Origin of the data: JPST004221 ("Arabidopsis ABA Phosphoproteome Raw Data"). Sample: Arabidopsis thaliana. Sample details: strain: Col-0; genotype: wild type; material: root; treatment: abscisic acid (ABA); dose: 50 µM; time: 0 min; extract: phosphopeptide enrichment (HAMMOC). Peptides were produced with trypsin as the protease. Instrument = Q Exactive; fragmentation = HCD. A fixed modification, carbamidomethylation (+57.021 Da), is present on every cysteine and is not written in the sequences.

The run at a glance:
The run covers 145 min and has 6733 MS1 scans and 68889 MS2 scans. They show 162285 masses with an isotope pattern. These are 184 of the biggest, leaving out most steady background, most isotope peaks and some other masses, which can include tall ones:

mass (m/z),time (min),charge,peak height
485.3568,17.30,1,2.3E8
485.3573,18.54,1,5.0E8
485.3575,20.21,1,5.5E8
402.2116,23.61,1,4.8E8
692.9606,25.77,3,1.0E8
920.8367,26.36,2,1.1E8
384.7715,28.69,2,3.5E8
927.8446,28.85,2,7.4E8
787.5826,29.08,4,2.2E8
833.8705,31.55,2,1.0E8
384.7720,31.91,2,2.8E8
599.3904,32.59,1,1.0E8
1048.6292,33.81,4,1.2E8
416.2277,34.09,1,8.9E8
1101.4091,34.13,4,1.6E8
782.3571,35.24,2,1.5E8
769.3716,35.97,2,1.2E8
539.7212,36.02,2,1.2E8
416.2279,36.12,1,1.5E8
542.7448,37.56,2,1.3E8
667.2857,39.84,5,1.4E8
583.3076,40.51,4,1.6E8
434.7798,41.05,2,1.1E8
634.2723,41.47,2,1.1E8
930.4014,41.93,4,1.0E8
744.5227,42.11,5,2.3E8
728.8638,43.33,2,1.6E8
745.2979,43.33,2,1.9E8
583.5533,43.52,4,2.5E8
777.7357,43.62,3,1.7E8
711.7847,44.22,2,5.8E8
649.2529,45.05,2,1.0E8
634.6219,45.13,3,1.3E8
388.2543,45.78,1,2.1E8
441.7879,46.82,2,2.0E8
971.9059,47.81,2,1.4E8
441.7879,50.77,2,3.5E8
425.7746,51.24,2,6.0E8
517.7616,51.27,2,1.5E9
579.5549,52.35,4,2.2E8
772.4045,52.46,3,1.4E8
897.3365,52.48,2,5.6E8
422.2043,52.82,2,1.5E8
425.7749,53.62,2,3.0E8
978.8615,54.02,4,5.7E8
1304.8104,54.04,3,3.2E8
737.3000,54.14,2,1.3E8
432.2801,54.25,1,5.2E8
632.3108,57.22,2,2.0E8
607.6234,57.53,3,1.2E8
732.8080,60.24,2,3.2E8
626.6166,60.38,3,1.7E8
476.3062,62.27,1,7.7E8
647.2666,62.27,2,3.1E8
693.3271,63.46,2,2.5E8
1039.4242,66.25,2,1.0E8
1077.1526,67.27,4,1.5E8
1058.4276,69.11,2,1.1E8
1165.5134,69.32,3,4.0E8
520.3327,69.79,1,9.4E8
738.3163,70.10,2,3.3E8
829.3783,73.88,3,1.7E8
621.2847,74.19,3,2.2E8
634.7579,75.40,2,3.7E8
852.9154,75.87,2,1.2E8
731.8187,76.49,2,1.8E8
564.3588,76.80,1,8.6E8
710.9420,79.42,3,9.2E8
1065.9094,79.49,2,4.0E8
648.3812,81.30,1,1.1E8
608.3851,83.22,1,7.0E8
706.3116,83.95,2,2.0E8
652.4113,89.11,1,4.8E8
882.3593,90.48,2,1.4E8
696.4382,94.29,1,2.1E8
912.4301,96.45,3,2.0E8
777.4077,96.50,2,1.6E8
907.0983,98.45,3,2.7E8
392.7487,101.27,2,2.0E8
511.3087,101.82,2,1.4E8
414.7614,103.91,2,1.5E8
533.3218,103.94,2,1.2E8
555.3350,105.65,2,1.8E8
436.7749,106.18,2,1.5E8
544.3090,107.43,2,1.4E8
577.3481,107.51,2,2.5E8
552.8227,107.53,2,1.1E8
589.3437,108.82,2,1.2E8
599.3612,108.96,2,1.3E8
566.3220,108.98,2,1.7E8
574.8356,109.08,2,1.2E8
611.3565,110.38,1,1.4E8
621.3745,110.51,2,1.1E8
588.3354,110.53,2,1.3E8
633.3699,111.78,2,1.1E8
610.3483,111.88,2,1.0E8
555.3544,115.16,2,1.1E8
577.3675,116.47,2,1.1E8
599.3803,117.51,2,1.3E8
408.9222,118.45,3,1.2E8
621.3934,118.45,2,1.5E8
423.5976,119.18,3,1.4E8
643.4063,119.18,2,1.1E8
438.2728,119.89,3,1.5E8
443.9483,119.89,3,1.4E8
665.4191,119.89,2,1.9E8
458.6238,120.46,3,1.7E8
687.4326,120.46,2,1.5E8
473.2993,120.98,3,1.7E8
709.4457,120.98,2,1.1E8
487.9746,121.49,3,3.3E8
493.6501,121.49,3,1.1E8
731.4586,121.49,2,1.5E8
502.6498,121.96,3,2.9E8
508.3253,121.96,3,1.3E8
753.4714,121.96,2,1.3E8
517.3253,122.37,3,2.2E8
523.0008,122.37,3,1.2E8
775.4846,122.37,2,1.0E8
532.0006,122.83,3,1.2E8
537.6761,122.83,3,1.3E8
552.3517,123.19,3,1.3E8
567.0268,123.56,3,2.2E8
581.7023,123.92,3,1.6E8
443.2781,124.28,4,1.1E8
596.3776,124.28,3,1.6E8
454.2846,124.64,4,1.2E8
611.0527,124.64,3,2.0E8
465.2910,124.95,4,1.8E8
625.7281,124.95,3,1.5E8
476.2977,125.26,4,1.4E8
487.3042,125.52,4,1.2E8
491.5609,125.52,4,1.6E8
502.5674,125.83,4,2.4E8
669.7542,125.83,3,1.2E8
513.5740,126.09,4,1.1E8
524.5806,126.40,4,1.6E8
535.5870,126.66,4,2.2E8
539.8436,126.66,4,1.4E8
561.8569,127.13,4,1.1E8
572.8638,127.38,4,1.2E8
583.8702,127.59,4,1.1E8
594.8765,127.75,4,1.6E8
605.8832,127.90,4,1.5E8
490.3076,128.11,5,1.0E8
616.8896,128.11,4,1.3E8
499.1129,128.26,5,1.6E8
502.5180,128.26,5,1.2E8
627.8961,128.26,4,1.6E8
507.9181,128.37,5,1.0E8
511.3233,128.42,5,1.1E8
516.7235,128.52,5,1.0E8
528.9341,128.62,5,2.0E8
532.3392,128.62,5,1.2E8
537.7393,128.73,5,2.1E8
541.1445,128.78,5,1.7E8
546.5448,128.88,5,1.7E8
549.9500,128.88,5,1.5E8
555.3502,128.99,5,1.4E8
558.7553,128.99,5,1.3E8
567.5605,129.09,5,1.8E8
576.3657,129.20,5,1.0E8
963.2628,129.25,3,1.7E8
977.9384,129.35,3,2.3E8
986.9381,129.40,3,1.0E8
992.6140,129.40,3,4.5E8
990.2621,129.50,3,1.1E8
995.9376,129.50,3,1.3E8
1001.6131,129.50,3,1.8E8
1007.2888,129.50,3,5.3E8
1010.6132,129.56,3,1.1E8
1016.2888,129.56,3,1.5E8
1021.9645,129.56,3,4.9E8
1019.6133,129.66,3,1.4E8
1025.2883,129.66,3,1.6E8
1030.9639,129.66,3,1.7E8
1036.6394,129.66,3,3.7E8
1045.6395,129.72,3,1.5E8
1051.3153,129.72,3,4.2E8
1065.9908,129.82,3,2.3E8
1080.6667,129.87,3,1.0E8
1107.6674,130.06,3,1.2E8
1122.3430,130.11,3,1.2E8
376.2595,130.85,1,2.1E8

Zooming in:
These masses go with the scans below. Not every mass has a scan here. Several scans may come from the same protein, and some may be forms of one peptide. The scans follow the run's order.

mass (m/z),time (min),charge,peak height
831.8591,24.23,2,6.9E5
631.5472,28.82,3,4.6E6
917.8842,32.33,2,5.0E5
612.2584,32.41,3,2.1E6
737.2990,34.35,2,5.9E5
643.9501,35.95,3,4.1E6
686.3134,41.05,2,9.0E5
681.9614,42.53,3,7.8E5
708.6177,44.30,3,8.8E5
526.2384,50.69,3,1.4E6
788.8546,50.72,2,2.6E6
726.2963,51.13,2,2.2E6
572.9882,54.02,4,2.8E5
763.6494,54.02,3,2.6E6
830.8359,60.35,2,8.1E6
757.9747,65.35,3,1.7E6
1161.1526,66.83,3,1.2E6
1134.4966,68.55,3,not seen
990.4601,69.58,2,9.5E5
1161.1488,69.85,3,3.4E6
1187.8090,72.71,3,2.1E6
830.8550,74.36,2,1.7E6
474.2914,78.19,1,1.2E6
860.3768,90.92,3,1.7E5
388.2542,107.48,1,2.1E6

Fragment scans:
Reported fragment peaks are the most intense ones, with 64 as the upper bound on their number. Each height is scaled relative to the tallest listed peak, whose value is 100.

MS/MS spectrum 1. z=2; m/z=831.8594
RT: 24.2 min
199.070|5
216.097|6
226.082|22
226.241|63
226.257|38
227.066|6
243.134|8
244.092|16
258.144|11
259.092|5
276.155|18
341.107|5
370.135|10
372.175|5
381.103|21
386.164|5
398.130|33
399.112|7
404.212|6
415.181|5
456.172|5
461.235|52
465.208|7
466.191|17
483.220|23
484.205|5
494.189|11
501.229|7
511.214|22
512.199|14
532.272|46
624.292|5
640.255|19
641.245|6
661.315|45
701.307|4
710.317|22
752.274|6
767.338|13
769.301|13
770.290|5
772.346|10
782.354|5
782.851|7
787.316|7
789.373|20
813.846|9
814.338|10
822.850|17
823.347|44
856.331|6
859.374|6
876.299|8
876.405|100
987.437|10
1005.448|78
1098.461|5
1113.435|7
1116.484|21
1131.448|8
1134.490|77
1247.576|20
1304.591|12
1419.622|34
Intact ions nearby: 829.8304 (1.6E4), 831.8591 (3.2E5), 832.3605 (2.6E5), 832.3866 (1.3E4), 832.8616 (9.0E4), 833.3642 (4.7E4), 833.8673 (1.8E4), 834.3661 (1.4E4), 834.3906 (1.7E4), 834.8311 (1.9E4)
Interpretation: ENN(deam)GLEESQEAGQEK, 99%
Ions assigned: 216.097 a2; 226.082 b2-H2O; 227.066 b2-NH3; 243.134 int(LE); 244.092 b2; 258.144 y2-H2O; 259.092 int(EE); 276.155 y2; 341.107 b3-H2O; 372.175 int(LEE); 386.164 int(QEAG); 398.130 b4-H2O; 399.112 b4-NH3; 404.212 y3; 415.181 int(N(deam)GLE); 461.235 y4; 511.214 b5-H2O; 512.199 b5-NH3; 532.272 y5; 624.292 y11²⁺; 640.255 b6-H2O; 641.245 b6-NH3; 661.315 y6; 701.307 y13-H2O²⁺; 710.317 y13²⁺; 767.338 y14²⁺; 769.301 b7-H2O; 770.290 b7-NH3; 772.346 y7-NH3; 787.316 b7; 789.373 y7; 822.850 precursor-H2O²⁺; 823.347 precursor-NH3²⁺; 856.331 b8-H2O; 859.374 y8-NH3; 876.405 y8; 987.437 y9-H2O; 1005.448 y9; 1113.435 b10-H2O; 1116.484 y10-H2O; 1131.448 b10; 1134.490 y10; 1247.576 y11; 1304.591 y12; 1419.622 y13

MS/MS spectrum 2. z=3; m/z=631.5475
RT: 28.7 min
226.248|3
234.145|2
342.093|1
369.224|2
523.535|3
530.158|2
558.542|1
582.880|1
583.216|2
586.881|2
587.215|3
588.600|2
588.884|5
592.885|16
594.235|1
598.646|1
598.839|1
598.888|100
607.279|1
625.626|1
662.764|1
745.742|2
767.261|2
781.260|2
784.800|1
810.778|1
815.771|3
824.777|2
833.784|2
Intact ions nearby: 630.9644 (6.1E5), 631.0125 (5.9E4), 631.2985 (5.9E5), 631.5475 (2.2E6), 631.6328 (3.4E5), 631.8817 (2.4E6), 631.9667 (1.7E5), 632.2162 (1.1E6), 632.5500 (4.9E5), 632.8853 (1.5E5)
Interpretation: not identified

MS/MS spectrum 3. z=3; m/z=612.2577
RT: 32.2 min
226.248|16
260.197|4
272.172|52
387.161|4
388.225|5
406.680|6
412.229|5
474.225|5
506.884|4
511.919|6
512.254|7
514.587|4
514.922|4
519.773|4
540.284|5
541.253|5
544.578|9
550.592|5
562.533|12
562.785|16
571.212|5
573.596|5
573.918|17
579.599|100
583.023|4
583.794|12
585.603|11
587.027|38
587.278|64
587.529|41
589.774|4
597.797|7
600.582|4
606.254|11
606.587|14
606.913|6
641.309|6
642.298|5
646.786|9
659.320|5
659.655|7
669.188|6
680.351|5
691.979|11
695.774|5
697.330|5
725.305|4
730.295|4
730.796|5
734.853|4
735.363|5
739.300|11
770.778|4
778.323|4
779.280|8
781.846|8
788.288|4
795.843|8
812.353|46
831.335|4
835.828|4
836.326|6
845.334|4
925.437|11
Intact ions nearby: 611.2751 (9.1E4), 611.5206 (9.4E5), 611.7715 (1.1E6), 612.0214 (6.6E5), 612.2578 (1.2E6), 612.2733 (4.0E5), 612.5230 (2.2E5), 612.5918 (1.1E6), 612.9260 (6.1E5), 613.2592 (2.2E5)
Interpretation: DRDS(ph)DEFDRGQSSLK, 99%
Ions assigned: 260.197 y2; 387.161 b3; 388.225 y7²⁺; 571.212 b5-H3PO4; 573.918 y14³⁺; 579.599 precursor-H3PO4³⁺; 583.794 y10²⁺; 606.254 precursor-H2O³⁺; 606.587 precursor-NH3³⁺; 641.309 y11²⁺; 669.188 b5; 739.300 b13-H3PO4²⁺; 779.280 b13-H2O²⁺; 788.288 b13²⁺; 795.843 b14-H3PO4²⁺; 835.828 b14-H2O²⁺; 836.326 b14-NH3²⁺

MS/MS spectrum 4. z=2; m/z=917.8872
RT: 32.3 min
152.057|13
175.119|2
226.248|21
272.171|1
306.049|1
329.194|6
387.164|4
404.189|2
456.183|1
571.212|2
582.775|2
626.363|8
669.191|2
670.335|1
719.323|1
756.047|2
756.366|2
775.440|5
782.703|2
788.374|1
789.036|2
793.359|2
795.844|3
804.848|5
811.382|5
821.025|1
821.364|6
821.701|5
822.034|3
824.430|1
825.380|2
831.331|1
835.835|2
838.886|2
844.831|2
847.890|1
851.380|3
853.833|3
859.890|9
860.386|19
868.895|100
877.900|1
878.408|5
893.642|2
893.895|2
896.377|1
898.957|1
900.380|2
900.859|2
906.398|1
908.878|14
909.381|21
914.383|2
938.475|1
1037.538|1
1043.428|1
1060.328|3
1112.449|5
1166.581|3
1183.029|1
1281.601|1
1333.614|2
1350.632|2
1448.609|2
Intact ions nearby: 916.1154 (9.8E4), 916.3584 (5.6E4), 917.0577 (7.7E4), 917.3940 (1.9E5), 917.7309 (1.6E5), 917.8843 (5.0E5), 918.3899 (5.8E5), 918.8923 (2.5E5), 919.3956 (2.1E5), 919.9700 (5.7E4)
Interpretation: DRDS(ph)DEFDRGQSSLK, 99%
Ions assigned: 387.164 b3; 456.183 b4-H3PO4; 571.212 b5-H3PO4; 669.191 b5; 775.440 y7; 795.844 b14-H3PO4²⁺; 811.382 y14-H3PO4²⁺; 835.835 b14-H2O²⁺; 844.831 b14²⁺; 868.895 precursor-H3PO4²⁺; 908.878 precursor-H2O²⁺; 909.381 precursor-NH3²⁺; 1037.538 y9; 1060.328 b8; 1166.581 y10; 1281.601 y11; 1350.632 y12-H3PO4; 1448.609 y12

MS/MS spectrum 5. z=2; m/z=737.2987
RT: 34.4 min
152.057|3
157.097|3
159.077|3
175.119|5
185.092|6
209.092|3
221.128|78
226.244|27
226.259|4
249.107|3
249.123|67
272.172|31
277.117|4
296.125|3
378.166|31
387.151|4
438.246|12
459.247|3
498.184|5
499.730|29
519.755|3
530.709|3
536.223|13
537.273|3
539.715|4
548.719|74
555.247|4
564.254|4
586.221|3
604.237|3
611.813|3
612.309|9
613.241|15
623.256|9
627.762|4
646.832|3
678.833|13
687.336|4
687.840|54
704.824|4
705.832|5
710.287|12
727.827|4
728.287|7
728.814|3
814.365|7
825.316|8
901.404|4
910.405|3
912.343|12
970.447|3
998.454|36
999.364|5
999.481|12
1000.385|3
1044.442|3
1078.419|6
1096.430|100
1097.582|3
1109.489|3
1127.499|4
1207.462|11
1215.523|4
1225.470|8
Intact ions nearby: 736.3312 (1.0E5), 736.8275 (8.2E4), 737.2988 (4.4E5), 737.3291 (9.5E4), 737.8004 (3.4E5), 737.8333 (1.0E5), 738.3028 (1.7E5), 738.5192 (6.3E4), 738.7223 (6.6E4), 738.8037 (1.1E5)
Interpretation: TFEPSSDSSPS(ph)PR, 99%
Ions assigned: 157.097 int(PS-CO); 175.119 y1; 185.092 int(PS); 221.128 a2; 249.123 b2; 272.172 y2; 277.117 int(FE); 378.166 b3; 387.151 int(PSSD); 438.246 y4-H3PO4; 499.730 y10-H3PO4²⁺; 536.223 y4; 539.715 y10-H2O²⁺; 548.719 y10²⁺; 564.254 y11-H3PO4²⁺; 604.237 y11-H2O²⁺; 612.309 y6-H3PO4; 613.241 y11²⁺; 623.256 y5; 710.287 y6; 728.287 precursor-H2O²⁺; 814.365 y8-H3PO4; 825.316 y7; 901.404 y9-H3PO4; 912.343 y8; 998.454 y10-H3PO4; 1078.419 y10-H2O; 1096.430 y10; 1127.499 y11-H3PO4; 1207.462 y11-H2O; 1225.470 y11

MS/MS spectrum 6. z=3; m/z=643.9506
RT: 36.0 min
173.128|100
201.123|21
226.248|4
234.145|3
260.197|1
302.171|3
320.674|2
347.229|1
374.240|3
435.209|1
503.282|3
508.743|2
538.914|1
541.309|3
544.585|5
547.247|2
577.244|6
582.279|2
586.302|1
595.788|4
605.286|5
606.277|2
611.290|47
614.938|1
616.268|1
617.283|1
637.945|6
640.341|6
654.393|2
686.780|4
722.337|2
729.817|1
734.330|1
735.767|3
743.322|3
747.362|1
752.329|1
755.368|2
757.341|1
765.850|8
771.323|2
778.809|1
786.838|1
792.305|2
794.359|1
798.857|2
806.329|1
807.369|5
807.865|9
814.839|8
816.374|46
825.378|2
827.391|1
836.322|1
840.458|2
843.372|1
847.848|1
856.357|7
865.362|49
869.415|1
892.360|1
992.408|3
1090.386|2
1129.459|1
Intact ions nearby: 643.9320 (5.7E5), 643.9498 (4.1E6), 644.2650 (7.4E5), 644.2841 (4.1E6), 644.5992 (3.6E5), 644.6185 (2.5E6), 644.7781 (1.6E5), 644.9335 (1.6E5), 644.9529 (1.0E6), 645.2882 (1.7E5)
Interpretation: SITSSRDS(ph)FNDHENLK, 90% or SITSS(ph)RDSFNDHENLK, 5%
Positional isomers that this scan does not fully resolve.
Ions assigned under the best match: 173.128 a2; 201.123 b2; 260.197 y2; 302.171 b3; 320.674 y5²⁺; 374.240 y3; 435.209 y7²⁺; 503.282 y4; 508.743 y8²⁺; 577.244 y14³⁺; 611.290 precursor-H3PO4³⁺; 614.938 y15³⁺; 637.945 precursor-H2O³⁺; 640.341 y5; 722.337 y12-H3PO4²⁺; 729.817 b13-H3PO4²⁺; 747.362 b7; 755.368 y6; 765.850 y13-H3PO4²⁺; 771.323 y12²⁺; 778.809 b13²⁺; 786.838 b14-H3PO4²⁺; 806.329 y13-NH3²⁺; 814.839 y13²⁺; 843.372 b15-H3PO4²⁺; 856.357 y14-H2O²⁺; 865.362 y14²⁺; 869.415 y7; 892.360 b15²⁺

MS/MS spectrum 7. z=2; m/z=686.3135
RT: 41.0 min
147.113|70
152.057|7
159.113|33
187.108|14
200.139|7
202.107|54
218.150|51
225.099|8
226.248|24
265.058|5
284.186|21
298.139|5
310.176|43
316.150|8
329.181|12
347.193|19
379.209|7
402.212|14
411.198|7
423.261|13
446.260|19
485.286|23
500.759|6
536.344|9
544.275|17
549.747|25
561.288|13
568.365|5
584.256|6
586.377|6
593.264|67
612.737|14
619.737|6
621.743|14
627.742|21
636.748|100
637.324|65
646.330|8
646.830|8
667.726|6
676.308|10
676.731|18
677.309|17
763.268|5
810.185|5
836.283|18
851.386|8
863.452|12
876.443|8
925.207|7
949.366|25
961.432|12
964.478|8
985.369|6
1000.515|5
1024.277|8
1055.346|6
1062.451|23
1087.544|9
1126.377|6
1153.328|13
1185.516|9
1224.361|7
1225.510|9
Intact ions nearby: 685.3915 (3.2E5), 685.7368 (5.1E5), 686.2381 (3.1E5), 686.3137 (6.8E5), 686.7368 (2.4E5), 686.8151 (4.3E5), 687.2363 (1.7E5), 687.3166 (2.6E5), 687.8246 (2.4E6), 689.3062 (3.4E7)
Interpretation: SVSHS(ph)EELLYK, 99%
Ions assigned: 147.113 y1; 159.113 a2; 187.108 b2; 225.099 int(SH); 310.176 y2; 411.198 b4; 423.261 y3; 500.759 y8-H3PO4²⁺; 536.344 y4; 544.275 y9-H3PO4²⁺; 549.747 y8²⁺; 584.256 y9-H2O²⁺; 593.264 y9²⁺; 637.324 precursor-H3PO4²⁺; 677.309 precursor-H2O²⁺; 836.283 b7; 851.386 b8-H3PO4; 863.452 y7-H3PO4; 949.366 b8; 961.432 y7; 964.478 b9-H3PO4; 1000.515 y8-H3PO4; 1062.451 b9; 1087.544 y9-H3PO4; 1185.516 y9; 1225.510 b10

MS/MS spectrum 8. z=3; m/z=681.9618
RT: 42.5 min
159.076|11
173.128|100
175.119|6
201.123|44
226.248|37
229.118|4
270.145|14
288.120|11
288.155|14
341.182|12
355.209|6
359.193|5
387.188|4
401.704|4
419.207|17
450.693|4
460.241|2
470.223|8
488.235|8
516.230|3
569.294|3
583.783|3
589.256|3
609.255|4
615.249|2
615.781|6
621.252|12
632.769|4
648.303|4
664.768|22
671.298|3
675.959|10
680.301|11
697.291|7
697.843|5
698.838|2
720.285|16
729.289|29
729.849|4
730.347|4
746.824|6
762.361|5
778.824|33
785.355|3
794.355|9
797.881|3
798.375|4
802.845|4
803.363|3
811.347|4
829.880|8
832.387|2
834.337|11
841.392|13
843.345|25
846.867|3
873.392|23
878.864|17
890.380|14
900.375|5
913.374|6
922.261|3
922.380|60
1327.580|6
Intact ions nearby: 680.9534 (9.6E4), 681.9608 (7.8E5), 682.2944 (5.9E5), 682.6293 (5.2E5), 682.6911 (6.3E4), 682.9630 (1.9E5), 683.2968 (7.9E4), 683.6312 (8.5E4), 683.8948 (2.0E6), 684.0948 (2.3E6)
Interpretation: SLSAEVESPEDGSRT(ph)PM(ox)R, 70% or SLSAEVESPEDGS(ph)RTPM(ox)R, 30%
Positional isomers that this scan does not fully resolve.
Ions assigned under the best match: 159.076 int(SA); 173.128 a2; 175.119 y1; 201.123 b2; 229.118 int(EV); 270.145 b3-H2O; 288.120 int(SAE); 288.155 b3; 341.182 b4-H2O; 355.209 y3-CH4SO; 359.193 b4; 387.188 int(SAEV); 401.704 y7-H3PO4²⁺; 419.207 y3; 450.693 y7²⁺; 460.241 a5; 470.223 b5-H2O; 488.235 b5; 569.294 b6-H2O; 589.256 y10-CH4SO²⁺; 615.781 y11-H3PO4²⁺; 621.252 y10²⁺; 632.769 y11-CH4SO²⁺; 664.768 y11²⁺; 675.959 precursor-H2O³⁺; 680.301 y12-H3PO4²⁺; 697.291 y12-CH4SO²⁺; 720.285 y12-H2O²⁺; 729.289 y12²⁺; 746.824 y13-CH4SO²⁺; 778.824 y13²⁺; 794.355 y14-H3PO4²⁺; 829.880 y15-H3PO4²⁺; 834.337 y14-H2O²⁺; 846.867 y15-CH4SO²⁺; 873.392 y16-H3PO4²⁺; 878.864 y15²⁺; 890.380 y16-CH4SO²⁺; 900.375 y7; 913.374 y16-H2O²⁺; 922.380 y16²⁺

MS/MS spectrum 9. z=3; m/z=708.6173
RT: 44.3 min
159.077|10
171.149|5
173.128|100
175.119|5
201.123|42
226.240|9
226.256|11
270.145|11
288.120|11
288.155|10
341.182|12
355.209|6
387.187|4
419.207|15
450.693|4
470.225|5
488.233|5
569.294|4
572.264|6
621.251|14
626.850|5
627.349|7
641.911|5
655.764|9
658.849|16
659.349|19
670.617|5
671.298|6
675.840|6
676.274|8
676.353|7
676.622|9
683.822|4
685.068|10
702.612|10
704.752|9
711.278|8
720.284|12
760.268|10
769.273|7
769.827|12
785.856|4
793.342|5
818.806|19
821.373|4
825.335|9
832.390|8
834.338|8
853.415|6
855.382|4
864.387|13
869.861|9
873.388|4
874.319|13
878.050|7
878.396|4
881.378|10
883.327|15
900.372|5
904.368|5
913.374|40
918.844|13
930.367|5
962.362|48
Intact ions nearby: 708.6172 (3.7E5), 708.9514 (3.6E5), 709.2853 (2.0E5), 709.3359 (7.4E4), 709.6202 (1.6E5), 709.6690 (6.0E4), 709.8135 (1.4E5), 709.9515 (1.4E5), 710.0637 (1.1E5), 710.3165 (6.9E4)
Interpretation: SLSAEVES(ph)PEDGS(ph)RTPM(ox)R, 50% or SLSAEVES(ph)PEDGSRT(ph)PM(ox)R, 50%
Positional isomers that this scan does not fully resolve.
Ions assigned under the best match: 159.077 int(SA); 173.128 a2; 175.119 y1; 201.123 b2; 270.145 b3-H2O; 288.120 int(SAE); 288.155 b3; 341.182 b4-H2O; 355.209 y3-CH4SO; 387.187 int(SAEV); 419.207 y3; 450.693 y7²⁺; 470.225 b5-H2O; 488.233 b5; 569.294 b6-H2O; 572.264 y10-H3PO4²⁺; 621.251 y10²⁺; 641.911 y16³⁺; 655.764 y11-H3PO4²⁺; 676.353 y5; 702.612 precursor-H2O³⁺; 704.752 y11²⁺; 720.284 y12-H3PO4²⁺; 760.268 y12-H2O²⁺; 769.273 y12²⁺; 818.806 y13²⁺; 834.338 y14-H3PO4²⁺; 869.861 y15-H3PO4²⁺; 874.319 y14-H2O²⁺; 883.327 y14²⁺; 900.372 y7; 913.374 y16-H3PO4²⁺; 918.844 y15²⁺; 930.367 y16-CH4SO²⁺; 962.362 y16²⁺

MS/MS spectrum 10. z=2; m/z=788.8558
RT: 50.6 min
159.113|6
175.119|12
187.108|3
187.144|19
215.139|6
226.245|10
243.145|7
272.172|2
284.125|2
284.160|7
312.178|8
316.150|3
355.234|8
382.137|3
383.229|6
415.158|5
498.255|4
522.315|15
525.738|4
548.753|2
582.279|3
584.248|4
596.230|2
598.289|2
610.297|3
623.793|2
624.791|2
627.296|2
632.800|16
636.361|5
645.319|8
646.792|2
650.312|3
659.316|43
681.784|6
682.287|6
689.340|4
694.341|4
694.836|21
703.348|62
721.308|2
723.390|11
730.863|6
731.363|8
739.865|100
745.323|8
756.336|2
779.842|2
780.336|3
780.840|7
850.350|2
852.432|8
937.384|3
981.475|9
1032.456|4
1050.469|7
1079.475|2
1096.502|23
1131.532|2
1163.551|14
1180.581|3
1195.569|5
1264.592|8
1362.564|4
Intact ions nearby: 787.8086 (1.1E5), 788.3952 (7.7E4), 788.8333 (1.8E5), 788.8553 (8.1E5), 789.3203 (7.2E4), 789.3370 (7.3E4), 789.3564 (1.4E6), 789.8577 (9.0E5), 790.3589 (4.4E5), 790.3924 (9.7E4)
Interpretation: TIS(ph)VDEESNPIHR, 99%
Ions assigned: 175.119 y1; 187.144 a2; 215.139 b2; 284.160 b3-H3PO4; 312.178 y2; 382.137 b3; 383.229 b4-H3PO4; 498.255 b5-H3PO4; 522.315 y4; 548.753 y9²⁺; 596.230 b5; 598.289 y10²⁺; 627.296 b6-H3PO4; 632.800 y11-H3PO4²⁺; 636.361 y5; 681.784 y11²⁺; 682.287 y11²⁺ isotope; 689.340 y12-H3PO4²⁺; 723.390 y6; 739.865 precursor-H3PO4²⁺; 756.336 b7-H3PO4; 779.842 precursor-H2O²⁺; 780.336 precursor-NH3²⁺; 852.432 y7; 981.475 y8; 1079.475 y9-NH3; 1096.502 y9; 1195.569 y10; 1264.592 y11-H3PO4; 1362.564 y11

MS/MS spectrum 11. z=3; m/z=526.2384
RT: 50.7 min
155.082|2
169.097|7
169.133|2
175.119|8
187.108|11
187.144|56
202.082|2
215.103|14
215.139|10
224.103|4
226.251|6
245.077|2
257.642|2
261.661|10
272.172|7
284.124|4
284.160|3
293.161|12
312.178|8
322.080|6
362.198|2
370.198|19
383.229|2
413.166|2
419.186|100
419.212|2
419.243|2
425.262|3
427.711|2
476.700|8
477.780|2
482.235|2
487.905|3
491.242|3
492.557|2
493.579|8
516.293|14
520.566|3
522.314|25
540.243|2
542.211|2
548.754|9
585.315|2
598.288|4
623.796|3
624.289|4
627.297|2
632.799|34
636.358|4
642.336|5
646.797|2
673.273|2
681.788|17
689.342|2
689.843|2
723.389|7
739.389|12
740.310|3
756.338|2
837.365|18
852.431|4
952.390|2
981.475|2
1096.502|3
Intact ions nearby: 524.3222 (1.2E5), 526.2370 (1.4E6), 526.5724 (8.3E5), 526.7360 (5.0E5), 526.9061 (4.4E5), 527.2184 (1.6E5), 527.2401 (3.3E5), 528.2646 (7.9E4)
Same neutral mass as scan 10, in a different charge state and at about the same time. The peaks in common include that scan's y5, y6, y7, y8, y9, y9²⁺, y10²⁺ and y11²⁺.
Interpretation: TIS(ph)VDEESNPIHR, 99%
Ions assigned: 175.119 y1; 187.108 int(VD-CO); 187.144 a2; 202.082 int(SN); 215.103 int(VD); 215.139 b2; 245.077 int(DE); 261.661 y4²⁺; 284.160 b3-H3PO4; 312.178 y2; 362.198 y6²⁺; 383.229 b4-H3PO4; 425.262 y3; 482.235 y8-H2O²⁺; 491.242 y8²⁺; 492.557 y12³⁺; 493.579 precursor-H3PO4³⁺; 520.566 precursor-NH3³⁺; 522.314 y4; 540.243 y9-NH3²⁺; 548.754 y9²⁺; 598.288 y10²⁺; 627.297 b6-H3PO4; 632.799 y11-H3PO4²⁺; 636.358 y5; 673.273 y11-NH3²⁺; 681.788 y11²⁺; 689.342 y12-H3PO4²⁺; 689.843 y12-H3PO4²⁺ isotope; 723.389 y6; 756.338 b7-H3PO4; 852.431 y7; 981.475 y8; 1096.502 y9

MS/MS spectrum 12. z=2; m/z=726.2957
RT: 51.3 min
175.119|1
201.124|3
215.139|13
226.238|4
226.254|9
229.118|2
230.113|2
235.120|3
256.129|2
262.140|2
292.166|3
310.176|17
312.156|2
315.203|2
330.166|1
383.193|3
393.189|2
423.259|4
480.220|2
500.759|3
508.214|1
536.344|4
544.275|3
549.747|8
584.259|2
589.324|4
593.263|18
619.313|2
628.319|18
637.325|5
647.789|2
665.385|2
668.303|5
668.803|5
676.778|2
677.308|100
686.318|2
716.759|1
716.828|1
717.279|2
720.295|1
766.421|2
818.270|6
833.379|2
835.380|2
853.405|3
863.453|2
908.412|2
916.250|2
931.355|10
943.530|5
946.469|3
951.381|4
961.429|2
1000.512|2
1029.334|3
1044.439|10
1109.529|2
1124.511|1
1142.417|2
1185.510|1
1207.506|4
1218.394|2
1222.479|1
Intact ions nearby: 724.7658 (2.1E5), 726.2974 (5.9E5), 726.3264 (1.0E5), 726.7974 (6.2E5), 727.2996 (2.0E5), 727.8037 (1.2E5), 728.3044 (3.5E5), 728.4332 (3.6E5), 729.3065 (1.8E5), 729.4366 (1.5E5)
Against scan 7, this peptide measures about 79.96 Da heavier. Recurring here: scan 7's y2, y3, y4, y7, y8²⁺, y9 and y9²⁺. Moved by the same mass: that scan's b7 to 916.250, b8 to 1029.334, b9 to 1142.417.
Interpretation: S(ph)VSHS(ph)EELLYK, 98%
Ions assigned: 256.129 b3-H3PO4; 292.166 y2-H2O; 310.176 y2; 393.189 b4-H3PO4; 423.259 y3; 500.759 y8-H3PO4²⁺; 536.344 y4; 544.275 y9-H3PO4²⁺; 549.747 y8²⁺; 584.259 y9-H2O²⁺; 593.263 y9²⁺; 665.385 y5; 677.308 precursor-H3PO4²⁺; 818.270 b7-H3PO4; 863.453 y7-H3PO4; 916.250 b7; 931.355 b8-H3PO4; 961.429 y7; 1000.512 y8-H3PO4; 1029.334 b8; 1044.439 b9-H3PO4; 1142.417 b9; 1185.510 y9; 1207.506 b10-H3PO4

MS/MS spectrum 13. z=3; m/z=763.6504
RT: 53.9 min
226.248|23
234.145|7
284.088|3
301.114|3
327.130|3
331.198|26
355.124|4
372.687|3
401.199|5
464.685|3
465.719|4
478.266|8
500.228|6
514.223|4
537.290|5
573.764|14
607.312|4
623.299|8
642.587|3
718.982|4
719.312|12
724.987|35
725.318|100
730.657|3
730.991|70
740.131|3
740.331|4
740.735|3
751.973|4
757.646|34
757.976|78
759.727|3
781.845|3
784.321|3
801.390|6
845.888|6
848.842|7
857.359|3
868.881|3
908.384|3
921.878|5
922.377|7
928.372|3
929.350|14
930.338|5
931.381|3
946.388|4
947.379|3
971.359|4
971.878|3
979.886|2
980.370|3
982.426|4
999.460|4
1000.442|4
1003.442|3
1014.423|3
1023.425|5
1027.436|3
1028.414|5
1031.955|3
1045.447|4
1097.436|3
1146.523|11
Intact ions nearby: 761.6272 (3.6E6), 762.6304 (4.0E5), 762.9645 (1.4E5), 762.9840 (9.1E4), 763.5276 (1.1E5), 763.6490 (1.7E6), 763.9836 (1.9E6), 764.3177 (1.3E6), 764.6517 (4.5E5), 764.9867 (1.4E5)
Interpretation: QGDAEKDSDVFS(ph)EGHEFPSK, 99%
Ions assigned: 234.145 y2; 284.088 b3-NH3; 301.114 b3; 331.198 y3; 355.124 b4-NH3; 372.687 y6²⁺; 401.199 y7²⁺; 464.685 b9-H2O²⁺; 465.719 y8²⁺; 478.266 y4; 500.228 y9-H3PO4²⁺; 514.223 b10-H2O²⁺; 573.764 y10-H3PO4²⁺; 607.312 y5; 623.299 y11-H3PO4²⁺; 730.991 precursor-H3PO4³⁺; 757.646 precursor-H2O³⁺; 757.976 precursor-NH3³⁺; 781.845 y14-H3PO4²⁺; 801.390 y7; 845.888 y15-H3PO4²⁺; 857.359 b16-H3PO4²⁺; 928.372 b9-H2O; 929.350 b9-NH3; 946.388 b9; 971.359 b17-NH3²⁺; 979.886 b17²⁺; 999.460 y9-H3PO4; 1003.442 y18-H3PO4²⁺; 1027.436 b10-H2O; 1028.414 b18²⁺; 1031.955 y19-H3PO4²⁺; 1045.447 b10; 1097.436 y9; 1146.523 y10-H3PO4

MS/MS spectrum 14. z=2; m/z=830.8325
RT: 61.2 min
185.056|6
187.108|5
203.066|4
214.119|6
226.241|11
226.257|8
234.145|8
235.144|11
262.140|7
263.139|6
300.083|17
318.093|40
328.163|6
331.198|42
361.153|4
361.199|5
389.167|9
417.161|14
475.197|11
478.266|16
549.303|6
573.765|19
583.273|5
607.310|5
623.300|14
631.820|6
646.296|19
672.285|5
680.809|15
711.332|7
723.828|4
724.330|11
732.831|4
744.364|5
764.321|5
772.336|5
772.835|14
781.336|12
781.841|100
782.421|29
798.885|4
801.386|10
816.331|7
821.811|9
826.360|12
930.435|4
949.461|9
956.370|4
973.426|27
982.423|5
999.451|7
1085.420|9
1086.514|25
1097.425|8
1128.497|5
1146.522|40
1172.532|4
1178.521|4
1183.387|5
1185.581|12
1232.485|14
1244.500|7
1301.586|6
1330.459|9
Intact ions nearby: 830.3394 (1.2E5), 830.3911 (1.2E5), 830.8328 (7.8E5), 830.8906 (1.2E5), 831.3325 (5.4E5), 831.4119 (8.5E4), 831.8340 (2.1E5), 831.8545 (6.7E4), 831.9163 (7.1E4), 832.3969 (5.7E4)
Compared with scan 13, the neutral mass is about 628.28 Da lighter. The peaks in common include that scan's y2, y3, y4, y5, y7 and y9. Shifted by that mass: that scan's b10 to 417.161 (b4 here).
Interpretation: DSDVFS(ph)EGHEFPSK, 99%
Ions assigned: 185.056 b2-H2O; 203.066 b2; 234.145 y2; 300.083 b3-H2O; 318.093 b3; 331.198 y3; 389.167 a4; 417.161 b4; 478.266 y4; 573.765 y10-H3PO4²⁺; 607.310 y5; 623.300 y11-H3PO4²⁺; 672.285 y11²⁺; 680.809 y12-H3PO4²⁺; 724.330 y13-H3PO4²⁺; 744.364 y6; 764.321 y13-H2O²⁺; 781.841 precursor-H3PO4²⁺; 801.386 y7; 821.811 precursor-H2O²⁺; 930.435 y8; 956.370 b9-H3PO4; 999.451 y9-H3PO4; 1085.420 b10-H3PO4; 1097.425 y9; 1146.522 y10-H3PO4; 1183.387 b10; 1232.485 b11-H3PO4; 1244.500 y10; 1330.459 b11

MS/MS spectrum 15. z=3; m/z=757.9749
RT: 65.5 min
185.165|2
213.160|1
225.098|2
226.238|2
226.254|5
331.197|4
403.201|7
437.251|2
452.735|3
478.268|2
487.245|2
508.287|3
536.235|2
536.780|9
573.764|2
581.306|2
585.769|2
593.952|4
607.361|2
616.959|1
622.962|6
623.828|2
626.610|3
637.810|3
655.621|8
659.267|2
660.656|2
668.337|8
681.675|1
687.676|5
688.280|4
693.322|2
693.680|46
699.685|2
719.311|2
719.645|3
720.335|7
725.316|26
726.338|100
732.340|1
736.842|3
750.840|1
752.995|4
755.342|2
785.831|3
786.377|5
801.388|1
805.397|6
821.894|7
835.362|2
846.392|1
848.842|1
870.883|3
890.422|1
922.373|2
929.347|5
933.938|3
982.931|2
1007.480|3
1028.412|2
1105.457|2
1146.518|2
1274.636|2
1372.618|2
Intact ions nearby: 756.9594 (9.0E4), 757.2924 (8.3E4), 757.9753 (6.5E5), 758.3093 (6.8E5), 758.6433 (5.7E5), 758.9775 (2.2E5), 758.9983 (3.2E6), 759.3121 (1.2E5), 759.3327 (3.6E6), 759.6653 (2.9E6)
Against scan 13, this peptide measures about 17.03 Da lighter. Recurring here: scan 13's y3, y4 and y7. Moved by the same mass: that scan's b9 to 929.347, b10 to 1028.412.
Interpretation: (pyro)-QGDAEKDSDVFS(ph)EGHEFPSK, 90%
Ions assigned: 331.197 y3; 478.268 y4; 573.764 y10-H3PO4²⁺; 725.316 precursor-H3PO4³⁺; 801.388 y7; 848.842 b16-H3PO4²⁺; 922.373 b17-H3PO4²⁺; 929.347 b9; 1028.412 b10; 1146.518 y10-H3PO4

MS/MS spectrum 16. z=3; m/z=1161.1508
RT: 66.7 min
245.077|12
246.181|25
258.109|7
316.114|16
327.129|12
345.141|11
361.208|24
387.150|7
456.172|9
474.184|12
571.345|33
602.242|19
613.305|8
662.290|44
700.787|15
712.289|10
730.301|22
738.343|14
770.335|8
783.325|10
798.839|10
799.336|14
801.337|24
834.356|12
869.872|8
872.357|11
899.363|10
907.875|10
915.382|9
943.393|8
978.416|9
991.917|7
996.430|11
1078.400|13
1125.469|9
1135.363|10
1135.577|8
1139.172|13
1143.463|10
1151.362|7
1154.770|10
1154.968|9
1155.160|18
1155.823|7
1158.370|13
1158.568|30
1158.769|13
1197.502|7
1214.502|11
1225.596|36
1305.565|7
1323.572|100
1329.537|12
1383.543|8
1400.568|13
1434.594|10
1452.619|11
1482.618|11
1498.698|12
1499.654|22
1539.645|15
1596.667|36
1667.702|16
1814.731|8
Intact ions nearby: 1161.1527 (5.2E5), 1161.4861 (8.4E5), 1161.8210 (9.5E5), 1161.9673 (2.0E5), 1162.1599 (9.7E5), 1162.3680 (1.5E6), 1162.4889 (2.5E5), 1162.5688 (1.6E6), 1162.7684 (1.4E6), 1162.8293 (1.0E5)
Interpretation: ESQEQQANNNADAVDEAAGSEPTEEES(ph)PIDVK, 99%
Ions assigned: 245.077 int(DE); 246.181 y2; 258.109 int(QE); 316.114 int(DEA); 327.129 b3-H2O; 345.141 b3; 361.208 y3; 387.150 int(DEAA); 456.172 b4-H2O; 474.184 b4; 571.345 y5; 602.242 b5; 613.305 y11-H3PO4²⁺; 662.290 y11²⁺; 712.289 b6-H2O; 730.301 b6; 738.343 y6; 770.335 y13²⁺; 783.325 b7-H2O; 798.839 y14²⁺; 799.336 y14²⁺ isotope; 801.337 b7; 834.356 y15²⁺; 869.872 y16²⁺; 915.382 b8; 978.416 y8-H2O; 991.917 y18²⁺; 996.430 y8; 1125.469 y9; 1143.463 b10; 1155.160 precursor-H2O³⁺; 1214.502 b11; 1225.596 y11-H3PO4; 1305.565 y11-H2O; 1323.572 y11; 1329.537 b12; 1383.543 b13-NH3; 1400.568 b13; 1434.594 y12-H2O; 1452.619 y12; 1482.618 b14-NH3; 1498.698 y14-H3PO4; 1539.645 y13; 1596.667 y14; 1667.702 y15; 1814.731 b17

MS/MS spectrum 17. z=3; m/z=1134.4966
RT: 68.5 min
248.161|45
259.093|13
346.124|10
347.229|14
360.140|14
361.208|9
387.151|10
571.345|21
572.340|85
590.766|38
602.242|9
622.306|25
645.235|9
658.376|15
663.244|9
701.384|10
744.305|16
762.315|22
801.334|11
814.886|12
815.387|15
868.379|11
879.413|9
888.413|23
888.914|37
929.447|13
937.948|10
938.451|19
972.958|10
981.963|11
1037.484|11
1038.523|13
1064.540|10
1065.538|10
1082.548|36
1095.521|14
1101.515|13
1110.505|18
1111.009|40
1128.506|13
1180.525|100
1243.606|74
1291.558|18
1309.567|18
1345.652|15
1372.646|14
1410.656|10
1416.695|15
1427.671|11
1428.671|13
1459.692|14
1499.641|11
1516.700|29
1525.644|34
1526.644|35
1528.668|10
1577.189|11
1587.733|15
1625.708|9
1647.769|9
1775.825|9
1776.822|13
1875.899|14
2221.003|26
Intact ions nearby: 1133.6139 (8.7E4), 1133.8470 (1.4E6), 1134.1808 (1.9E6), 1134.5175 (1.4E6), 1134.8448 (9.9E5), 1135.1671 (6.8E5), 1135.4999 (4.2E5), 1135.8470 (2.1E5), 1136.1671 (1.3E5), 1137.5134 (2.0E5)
Compared with scan 16, the neutral mass is about 79.96 Da lighter. Recurring here: that scan's b5, b7, y3 and y5. Shifted by that mass, divided by the ion's charge: scan 16's y6 to 658.376, y11 to 1243.606, y11²⁺ to 622.306, y12 to 1372.646, y13 to 1459.692.
Interpretation: ESQEQQANNNADAVDEAAGSEPTEEESPIDVK, 90%
Ions assigned: 346.124 int(EES); 360.140 int(TEE); 361.208 y3; 387.151 int(DEAA); 571.345 y5; 602.242 b5; 622.306 y11²⁺; 658.376 y6; 801.334 b7; 1243.606 y11; 1372.646 y12; 1459.692 y13; 1499.641 b14; 1516.700 y14; 1587.733 y15

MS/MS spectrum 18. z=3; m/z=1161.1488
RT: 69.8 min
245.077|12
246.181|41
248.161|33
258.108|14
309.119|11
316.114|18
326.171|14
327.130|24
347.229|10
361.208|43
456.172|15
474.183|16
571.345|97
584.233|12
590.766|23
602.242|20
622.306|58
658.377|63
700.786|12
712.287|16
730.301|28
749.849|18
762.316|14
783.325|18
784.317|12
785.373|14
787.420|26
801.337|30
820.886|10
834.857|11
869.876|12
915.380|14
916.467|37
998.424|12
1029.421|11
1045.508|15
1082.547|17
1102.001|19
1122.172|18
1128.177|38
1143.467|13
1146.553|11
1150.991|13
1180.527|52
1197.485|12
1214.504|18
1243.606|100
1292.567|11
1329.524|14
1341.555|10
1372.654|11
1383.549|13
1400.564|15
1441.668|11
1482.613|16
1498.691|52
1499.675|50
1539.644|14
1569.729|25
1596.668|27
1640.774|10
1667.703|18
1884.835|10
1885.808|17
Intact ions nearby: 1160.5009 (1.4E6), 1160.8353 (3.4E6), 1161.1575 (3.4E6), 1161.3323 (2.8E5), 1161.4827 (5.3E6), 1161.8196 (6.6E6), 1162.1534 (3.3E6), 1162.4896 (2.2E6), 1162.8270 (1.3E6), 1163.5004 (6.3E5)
Same precursor as scan 16, but 3 min later. A modification may sit on another residue here, which would move the fragments between the two sites. Recurring here: scan 16's b13, y2, y3, y5, y13, y14, y15 and y16²⁺.
Interpretation: ESQEQQANNNADAVDEAAGS(ph)EPTEEESPIDVK, 99%
Ions assigned: 245.077 int(DE); 246.181 y2; 258.108 int(QE); 316.114 int(DEA); 326.171 int(PID); 327.130 b3-H2O; 361.208 y3; 456.172 b4-H2O; 474.183 b4; 571.345 y5; 584.233 b5-H2O; 602.242 b5; 622.306 y11²⁺; 658.377 y6; 712.287 b6-H2O; 730.301 b6; 749.849 y14-H3PO4²⁺; 783.325 b7-H2O; 784.317 b7-NH3; 785.373 y15-H3PO4²⁺; 787.420 y7; 801.337 b7; 820.886 y16-H3PO4²⁺; 869.876 y16²⁺; 915.380 b8; 916.467 y8; 1029.421 b9; 1045.508 y9; 1143.467 b10; 1146.553 y10; 1197.485 b11-NH3; 1214.504 b11; 1243.606 y11; 1329.524 b12; 1372.654 y12; 1383.549 b13-NH3; 1400.564 b13; 1441.668 y13-H3PO4; 1482.613 b14-NH3; 1498.691 y14-H3PO4; 1539.644 y13; 1569.729 y15-H3PO4; 1596.668 y14; 1640.774 y16-H3PO4; 1667.703 y15; 1884.835 y18-H3PO4

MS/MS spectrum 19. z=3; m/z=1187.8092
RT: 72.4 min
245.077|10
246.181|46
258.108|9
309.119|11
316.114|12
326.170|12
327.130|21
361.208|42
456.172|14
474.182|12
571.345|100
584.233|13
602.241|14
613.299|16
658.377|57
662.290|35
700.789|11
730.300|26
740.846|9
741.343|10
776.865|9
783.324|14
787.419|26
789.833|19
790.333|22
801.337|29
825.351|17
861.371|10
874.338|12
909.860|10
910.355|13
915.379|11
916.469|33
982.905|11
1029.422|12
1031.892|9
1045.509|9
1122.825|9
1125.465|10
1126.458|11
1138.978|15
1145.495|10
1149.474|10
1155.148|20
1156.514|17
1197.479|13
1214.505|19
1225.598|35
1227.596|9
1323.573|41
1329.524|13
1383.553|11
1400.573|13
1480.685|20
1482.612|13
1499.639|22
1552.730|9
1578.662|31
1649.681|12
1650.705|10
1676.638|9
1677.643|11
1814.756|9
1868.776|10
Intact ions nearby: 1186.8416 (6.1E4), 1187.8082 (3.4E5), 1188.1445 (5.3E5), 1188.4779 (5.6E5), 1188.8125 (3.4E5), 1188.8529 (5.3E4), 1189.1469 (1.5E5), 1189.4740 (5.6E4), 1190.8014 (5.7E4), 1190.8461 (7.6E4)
Relative to scan 16, this peptide measures about 79.98 Da heavier. Recurring here: scan 16's b12, b13, b17, y2, y3, y5, y11 and y11²⁺. Moved by the same mass, divided by the ion's charge: that scan's y14 to 1676.638, y15²⁺ to 874.338, y16²⁺ to 909.860, y18²⁺ to 1031.892.
Interpretation: ESQEQQANNNADAVDEAAGS(ph)EPT(ph)EEESPIDVK, 99%
Ions assigned: 245.077 int(DE); 246.181 y2; 258.108 int(QE); 316.114 int(DEA); 326.170 int(PID); 327.130 b3-H2O; 361.208 y3; 456.172 b4-H2O; 474.182 b4; 571.345 y5; 584.233 b5-H2O; 602.241 b5; 613.299 y11-H3PO4²⁺; 658.377 y6; 662.290 y11²⁺; 730.300 b6; 783.324 b7-H2O; 787.419 y7; 789.833 y14-H3PO4²⁺; 790.333 y14-H3PO4²⁺ isotope; 801.337 b7; 825.351 y15-H3PO4²⁺; 874.338 y15²⁺; 909.860 y16²⁺; 910.355 y16²⁺ isotope; 915.379 b8; 916.469 y8; 982.905 y18-H3PO4²⁺; 1029.422 b9; 1031.892 y18²⁺; 1045.509 y9; 1125.465 b10-H2O; 1155.148 precursor-H3PO4³⁺; 1197.479 b11-NH3; 1214.505 b11; 1225.598 y11-H3PO4; 1323.573 y11; 1329.524 b12; 1383.553 b13-NH3; 1400.573 b13; 1482.612 b14-NH3; 1499.639 b14; 1578.662 y14-H3PO4; 1649.681 y15-H3PO4; 1676.638 y14; 1677.643 y14 isotope; 1814.756 b17

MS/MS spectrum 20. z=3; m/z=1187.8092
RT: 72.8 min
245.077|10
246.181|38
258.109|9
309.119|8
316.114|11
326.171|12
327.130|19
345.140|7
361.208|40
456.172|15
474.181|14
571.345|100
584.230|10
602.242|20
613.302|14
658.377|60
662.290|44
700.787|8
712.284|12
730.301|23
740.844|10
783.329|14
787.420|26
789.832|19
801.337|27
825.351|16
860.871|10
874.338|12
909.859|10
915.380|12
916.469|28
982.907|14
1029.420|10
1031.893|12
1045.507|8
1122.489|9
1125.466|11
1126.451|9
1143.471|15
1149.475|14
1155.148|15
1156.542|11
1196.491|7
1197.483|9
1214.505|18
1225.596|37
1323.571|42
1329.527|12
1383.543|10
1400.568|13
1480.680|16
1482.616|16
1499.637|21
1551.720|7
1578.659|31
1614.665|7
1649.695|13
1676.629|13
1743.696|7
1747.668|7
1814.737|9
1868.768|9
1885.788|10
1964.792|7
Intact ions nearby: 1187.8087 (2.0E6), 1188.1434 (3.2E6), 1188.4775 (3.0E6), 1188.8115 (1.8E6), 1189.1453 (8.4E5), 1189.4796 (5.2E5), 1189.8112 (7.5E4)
The same precursor as scan 19 and at about the same time. The peaks in common include that scan's y8, y9, y11, y11²⁺, y14, y15²⁺, y16²⁺ and y18²⁺.
Interpretation: ESQEQQANNNADAVDEAAGS(ph)EPT(ph)EEESPIDVK, 99%
Ions assigned: 245.077 int(DE); 246.181 y2; 258.109 int(QE); 316.114 int(DEA); 326.171 int(PID); 327.130 b3-H2O; 345.140 b3; 361.208 y3; 456.172 b4-H2O; 474.181 b4; 571.345 y5; 584.230 b5-H2O; 602.242 b5; 613.302 y11-H3PO4²⁺; 658.377 y6; 662.290 y11²⁺; 712.284 b6-H2O; 730.301 b6; 783.329 b7-H2O; 787.420 y7; 789.832 y14-H3PO4²⁺; 801.337 b7; 825.351 y15-H3PO4²⁺; 860.871 y16-H3PO4²⁺; 874.338 y15²⁺; 909.859 y16²⁺; 915.380 b8; 916.469 y8; 982.907 y18-H3PO4²⁺; 1029.420 b9; 1031.893 y18²⁺; 1045.507 y9; 1125.466 b10-H2O; 1143.471 b10; 1155.148 precursor-H3PO4³⁺; 1196.491 b11-H2O; 1197.483 b11-NH3; 1214.505 b11; 1225.596 y11-H3PO4; 1323.571 y11; 1329.527 b12; 1383.543 b13-NH3; 1400.568 b13; 1482.616 b14-NH3; 1499.637 b14; 1578.659 y14-H3PO4; 1614.665 b15; 1649.695 y15-H3PO4; 1676.629 y14; 1743.696 b16; 1747.668 y15; 1814.737 b17; 1868.768 b18-NH3; 1885.788 b18; 1964.792 y18-H3PO4

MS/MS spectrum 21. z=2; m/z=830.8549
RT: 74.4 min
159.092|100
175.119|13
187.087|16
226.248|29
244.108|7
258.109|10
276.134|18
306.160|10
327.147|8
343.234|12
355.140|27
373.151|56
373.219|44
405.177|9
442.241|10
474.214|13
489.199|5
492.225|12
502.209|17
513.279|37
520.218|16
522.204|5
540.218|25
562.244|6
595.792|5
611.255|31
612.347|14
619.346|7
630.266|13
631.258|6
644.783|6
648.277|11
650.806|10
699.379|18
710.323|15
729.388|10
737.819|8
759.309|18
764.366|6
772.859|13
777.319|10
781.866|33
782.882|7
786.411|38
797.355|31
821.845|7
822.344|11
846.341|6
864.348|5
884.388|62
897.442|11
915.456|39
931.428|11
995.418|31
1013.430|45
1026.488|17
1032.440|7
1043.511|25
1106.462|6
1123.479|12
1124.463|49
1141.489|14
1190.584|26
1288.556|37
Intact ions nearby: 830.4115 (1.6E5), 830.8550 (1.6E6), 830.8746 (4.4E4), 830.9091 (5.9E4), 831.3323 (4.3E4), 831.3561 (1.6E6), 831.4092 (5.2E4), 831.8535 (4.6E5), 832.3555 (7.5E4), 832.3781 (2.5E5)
Interpretation: EGWFQESSVAS(ph)PTR, 99%
Ions assigned: 159.092 imm W; 175.119 y1; 244.108 int(GW); 258.109 int(QE); 276.134 int(FQ); 355.140 b3-H2O; 373.151 b3; 373.219 y3; 405.177 int(FQE); 442.241 y4-H3PO4; 492.225 a4; 502.209 b4-H2O; 513.279 y5-H3PO4; 520.218 b4; 522.204 y4-H2O; 540.218 y4; 562.244 y10-H2O²⁺; 595.792 y11-H3PO4²⁺; 611.255 y5; 612.347 y6-H3PO4; 630.266 b5-H2O; 644.783 y11²⁺; 648.277 b5; 699.379 y7-H3PO4; 710.323 y6; 737.819 y12²⁺; 759.309 b6-H2O; 777.319 b6; 781.866 precursor-H3PO4²⁺; 786.411 y8-H3PO4; 797.355 y7; 821.845 precursor-H2O²⁺; 822.344 precursor-NH3²⁺; 846.341 b7-H2O; 864.348 b7; 884.388 y8; 915.456 y9-H3PO4; 995.418 y9-H2O; 1013.430 y9; 1032.440 b9-H2O; 1043.511 y10-H3PO4; 1123.479 y10-H2O; 1124.463 y10-NH3; 1141.489 y10; 1190.584 y11-H3PO4; 1288.556 y11

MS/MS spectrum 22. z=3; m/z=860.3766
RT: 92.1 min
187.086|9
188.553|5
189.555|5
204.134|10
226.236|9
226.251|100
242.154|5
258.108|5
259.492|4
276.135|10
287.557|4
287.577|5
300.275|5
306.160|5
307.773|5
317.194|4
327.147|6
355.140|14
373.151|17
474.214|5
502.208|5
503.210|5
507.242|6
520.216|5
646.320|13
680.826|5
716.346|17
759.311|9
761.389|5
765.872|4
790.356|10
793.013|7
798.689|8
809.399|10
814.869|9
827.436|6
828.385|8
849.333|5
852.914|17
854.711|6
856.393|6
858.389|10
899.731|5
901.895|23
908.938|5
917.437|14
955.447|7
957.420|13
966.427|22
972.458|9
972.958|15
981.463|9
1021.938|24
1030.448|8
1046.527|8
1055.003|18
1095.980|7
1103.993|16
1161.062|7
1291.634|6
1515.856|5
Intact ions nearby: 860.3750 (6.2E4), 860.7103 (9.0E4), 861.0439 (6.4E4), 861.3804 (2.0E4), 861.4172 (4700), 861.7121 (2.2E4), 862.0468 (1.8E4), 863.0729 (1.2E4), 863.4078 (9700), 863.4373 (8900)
Relative to scan 21, the neutral mass is about 918.41 Da heavier. Shared peaks include scan 21's b3 and b4. Shifted by that mass, divided by the ion's charge: scan 21's y3 to 1291.634 (y12 here), y11²⁺ to 1103.993 (y20²⁺ here).
Interpretation: EGWFQESSVAS(ph)PTRFPGETSDGK, 99%
Ions assigned: 204.134 y2; 258.108 int(QE); 276.135 int(FQ); 355.140 b3-H2O; 373.151 b3; 502.208 b4-H2O; 507.242 y5; 520.216 b4; 646.320 y12²⁺; 680.826 y13-H3PO4²⁺; 716.346 y14-H3PO4²⁺; 759.311 b6-H2O; 765.872 y15-H3PO4²⁺; 790.356 y8; 809.399 y16-H3PO4²⁺; 814.869 y15²⁺; 852.914 y17-H3PO4²⁺; 854.711 precursor-NH3³⁺; 858.389 y16²⁺; 901.895 y17²⁺; 917.437 y18-H3PO4²⁺; 957.420 y18-H2O²⁺; 966.427 y18²⁺; 981.463 y19-H3PO4²⁺; 1021.938 y19-NH3²⁺; 1030.448 y19²⁺; 1055.003 y20-H3PO4²⁺; 1103.993 y20²⁺; 1291.634 y12

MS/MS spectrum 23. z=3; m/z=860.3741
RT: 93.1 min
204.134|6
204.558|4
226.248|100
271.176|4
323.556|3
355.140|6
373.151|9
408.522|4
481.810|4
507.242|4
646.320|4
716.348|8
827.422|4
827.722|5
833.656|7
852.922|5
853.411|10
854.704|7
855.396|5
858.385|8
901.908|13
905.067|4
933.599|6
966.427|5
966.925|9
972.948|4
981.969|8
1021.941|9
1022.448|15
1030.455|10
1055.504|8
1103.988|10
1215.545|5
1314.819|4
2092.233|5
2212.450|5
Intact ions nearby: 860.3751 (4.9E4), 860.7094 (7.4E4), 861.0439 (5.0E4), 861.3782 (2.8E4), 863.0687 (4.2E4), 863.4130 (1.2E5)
The same precursor as scan 22. The peaks in common include that scan's y2, y5, y12²⁺, y16²⁺, y17²⁺, y18²⁺, y19²⁺ and y20²⁺.
Interpretation: EGWFQESSVAS(ph)PTRFPGETSDGK, 85%
Ions assigned: 204.134 y2; 355.140 b3-H2O; 373.151 b3; 507.242 y5; 646.320 y12²⁺; 716.348 y14-H3PO4²⁺; 827.722 precursor-H3PO4³⁺; 852.922 y17-H3PO4²⁺; 854.704 precursor-NH3³⁺; 858.385 y16²⁺; 901.908 y17²⁺; 966.427 y18²⁺; 966.925 y18²⁺ isotope; 1021.941 y19-NH3²⁺; 1022.448 y19-NH3²⁺ isotope; 1030.455 y19²⁺; 1103.988 y20²⁺

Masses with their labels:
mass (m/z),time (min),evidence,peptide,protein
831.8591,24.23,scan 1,ENN(deam)GLEESQEAGQEK,Expressed protein (Q9SL96)
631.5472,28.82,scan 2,not assigned,-
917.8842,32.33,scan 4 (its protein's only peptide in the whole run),DRDS(ph)DEFDRGQSSLK,RRM domain-containing protein (A0A654EBF5) (rests on one peptide)
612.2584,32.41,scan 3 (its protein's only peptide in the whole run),DRDS(ph)DEFDRGQSSLK,RRM domain-containing protein (A0A654EBF5) (rests on one peptide)
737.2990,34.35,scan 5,TFEPSSDSSPS(ph)PR,hypothetical protein (A0A7G2EUJ5)
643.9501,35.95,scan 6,SITSSRDS(ph)FNDHENLK (site uncertain),hypothetical protein (A0A7G2EUJ5)
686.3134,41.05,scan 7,SVSHS(ph)EELLYK,hypothetical protein (A0A7G2EUJ5)
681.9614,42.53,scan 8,SLSAEVESPEDGSRT(ph)PM(ox)R (site uncertain),hypothetical protein (A0A7G2EUJ5)
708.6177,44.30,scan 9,SLSAEVES(ph)PEDGS(ph)RTPM(ox)R (site uncertain),hypothetical protein (A0A7G2EUJ5)
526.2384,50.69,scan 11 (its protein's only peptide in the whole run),TIS(ph)VDEESNPIHR,At4g11680 (rests on one peptide)
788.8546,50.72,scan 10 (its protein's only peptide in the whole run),TIS(ph)VDEESNPIHR,At4g11680 (rests on one peptide)
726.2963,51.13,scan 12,S(ph)VSHS(ph)EELLYK,hypothetical protein (A0A7G2EUJ5)
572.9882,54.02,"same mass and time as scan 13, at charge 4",QGDAEKDSDVFS(ph)EGHEFPSK,hypothetical protein (A0A7G2EUJ5)
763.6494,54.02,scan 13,QGDAEKDSDVFS(ph)EGHEFPSK,hypothetical protein (A0A7G2EUJ5)
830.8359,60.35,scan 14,DSDVFS(ph)EGHEFPSK,hypothetical protein (A0A7G2EUJ5)
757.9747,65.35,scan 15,(pyro)-QGDAEKDSDVFS(ph)EGHEFPSK,hypothetical protein (A0A7G2EUJ5)
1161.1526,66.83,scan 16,ESQEQQANNNADAVDEAAGSEPTEEES(ph)PIDVK,Expressed protein (Q9SL96)
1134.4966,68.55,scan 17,ESQEQQANNNADAVDEAAGSEPTEEESPIDVK,Expressed protein (Q9SL96)
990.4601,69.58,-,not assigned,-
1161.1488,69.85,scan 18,ESQEQQANNNADAVDEAAGS(ph)EPTEEESPIDVK,Expressed protein (Q9SL96)
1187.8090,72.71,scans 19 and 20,ESQEQQANNNADAVDEAAGS(ph)EPT(ph)EEESPIDVK,Expressed protein (Q9SL96)
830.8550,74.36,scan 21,EGWFQESSVAS(ph)PTR,hypothetical protein (A0A7G2EUJ5)
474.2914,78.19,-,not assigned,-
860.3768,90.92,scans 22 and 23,EGWFQESSVAS(ph)PTRFPGETSDGK,hypothetical protein (A0A7G2EUJ5)
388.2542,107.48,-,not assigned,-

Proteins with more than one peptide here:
- Scans 1, 16, 17, 18, 19 and 20: 2 peptides of Expressed protein (At2g25670, Q9SL96). These scans cover residues 184-198 and 234-265 of its 318 residues.
- Scans 5, 6, 7, 8, 9, 12, 13, 14, 15, 21, 22 and 23: 8 peptides of hypothetical protein (AT9943_LOCUS13789, A0A7G2EUJ5). These scans cover residues 513-525, 616-633, 761-783, 1115-1125, 1598-1613 and 1890-1909 of its 2030 residues.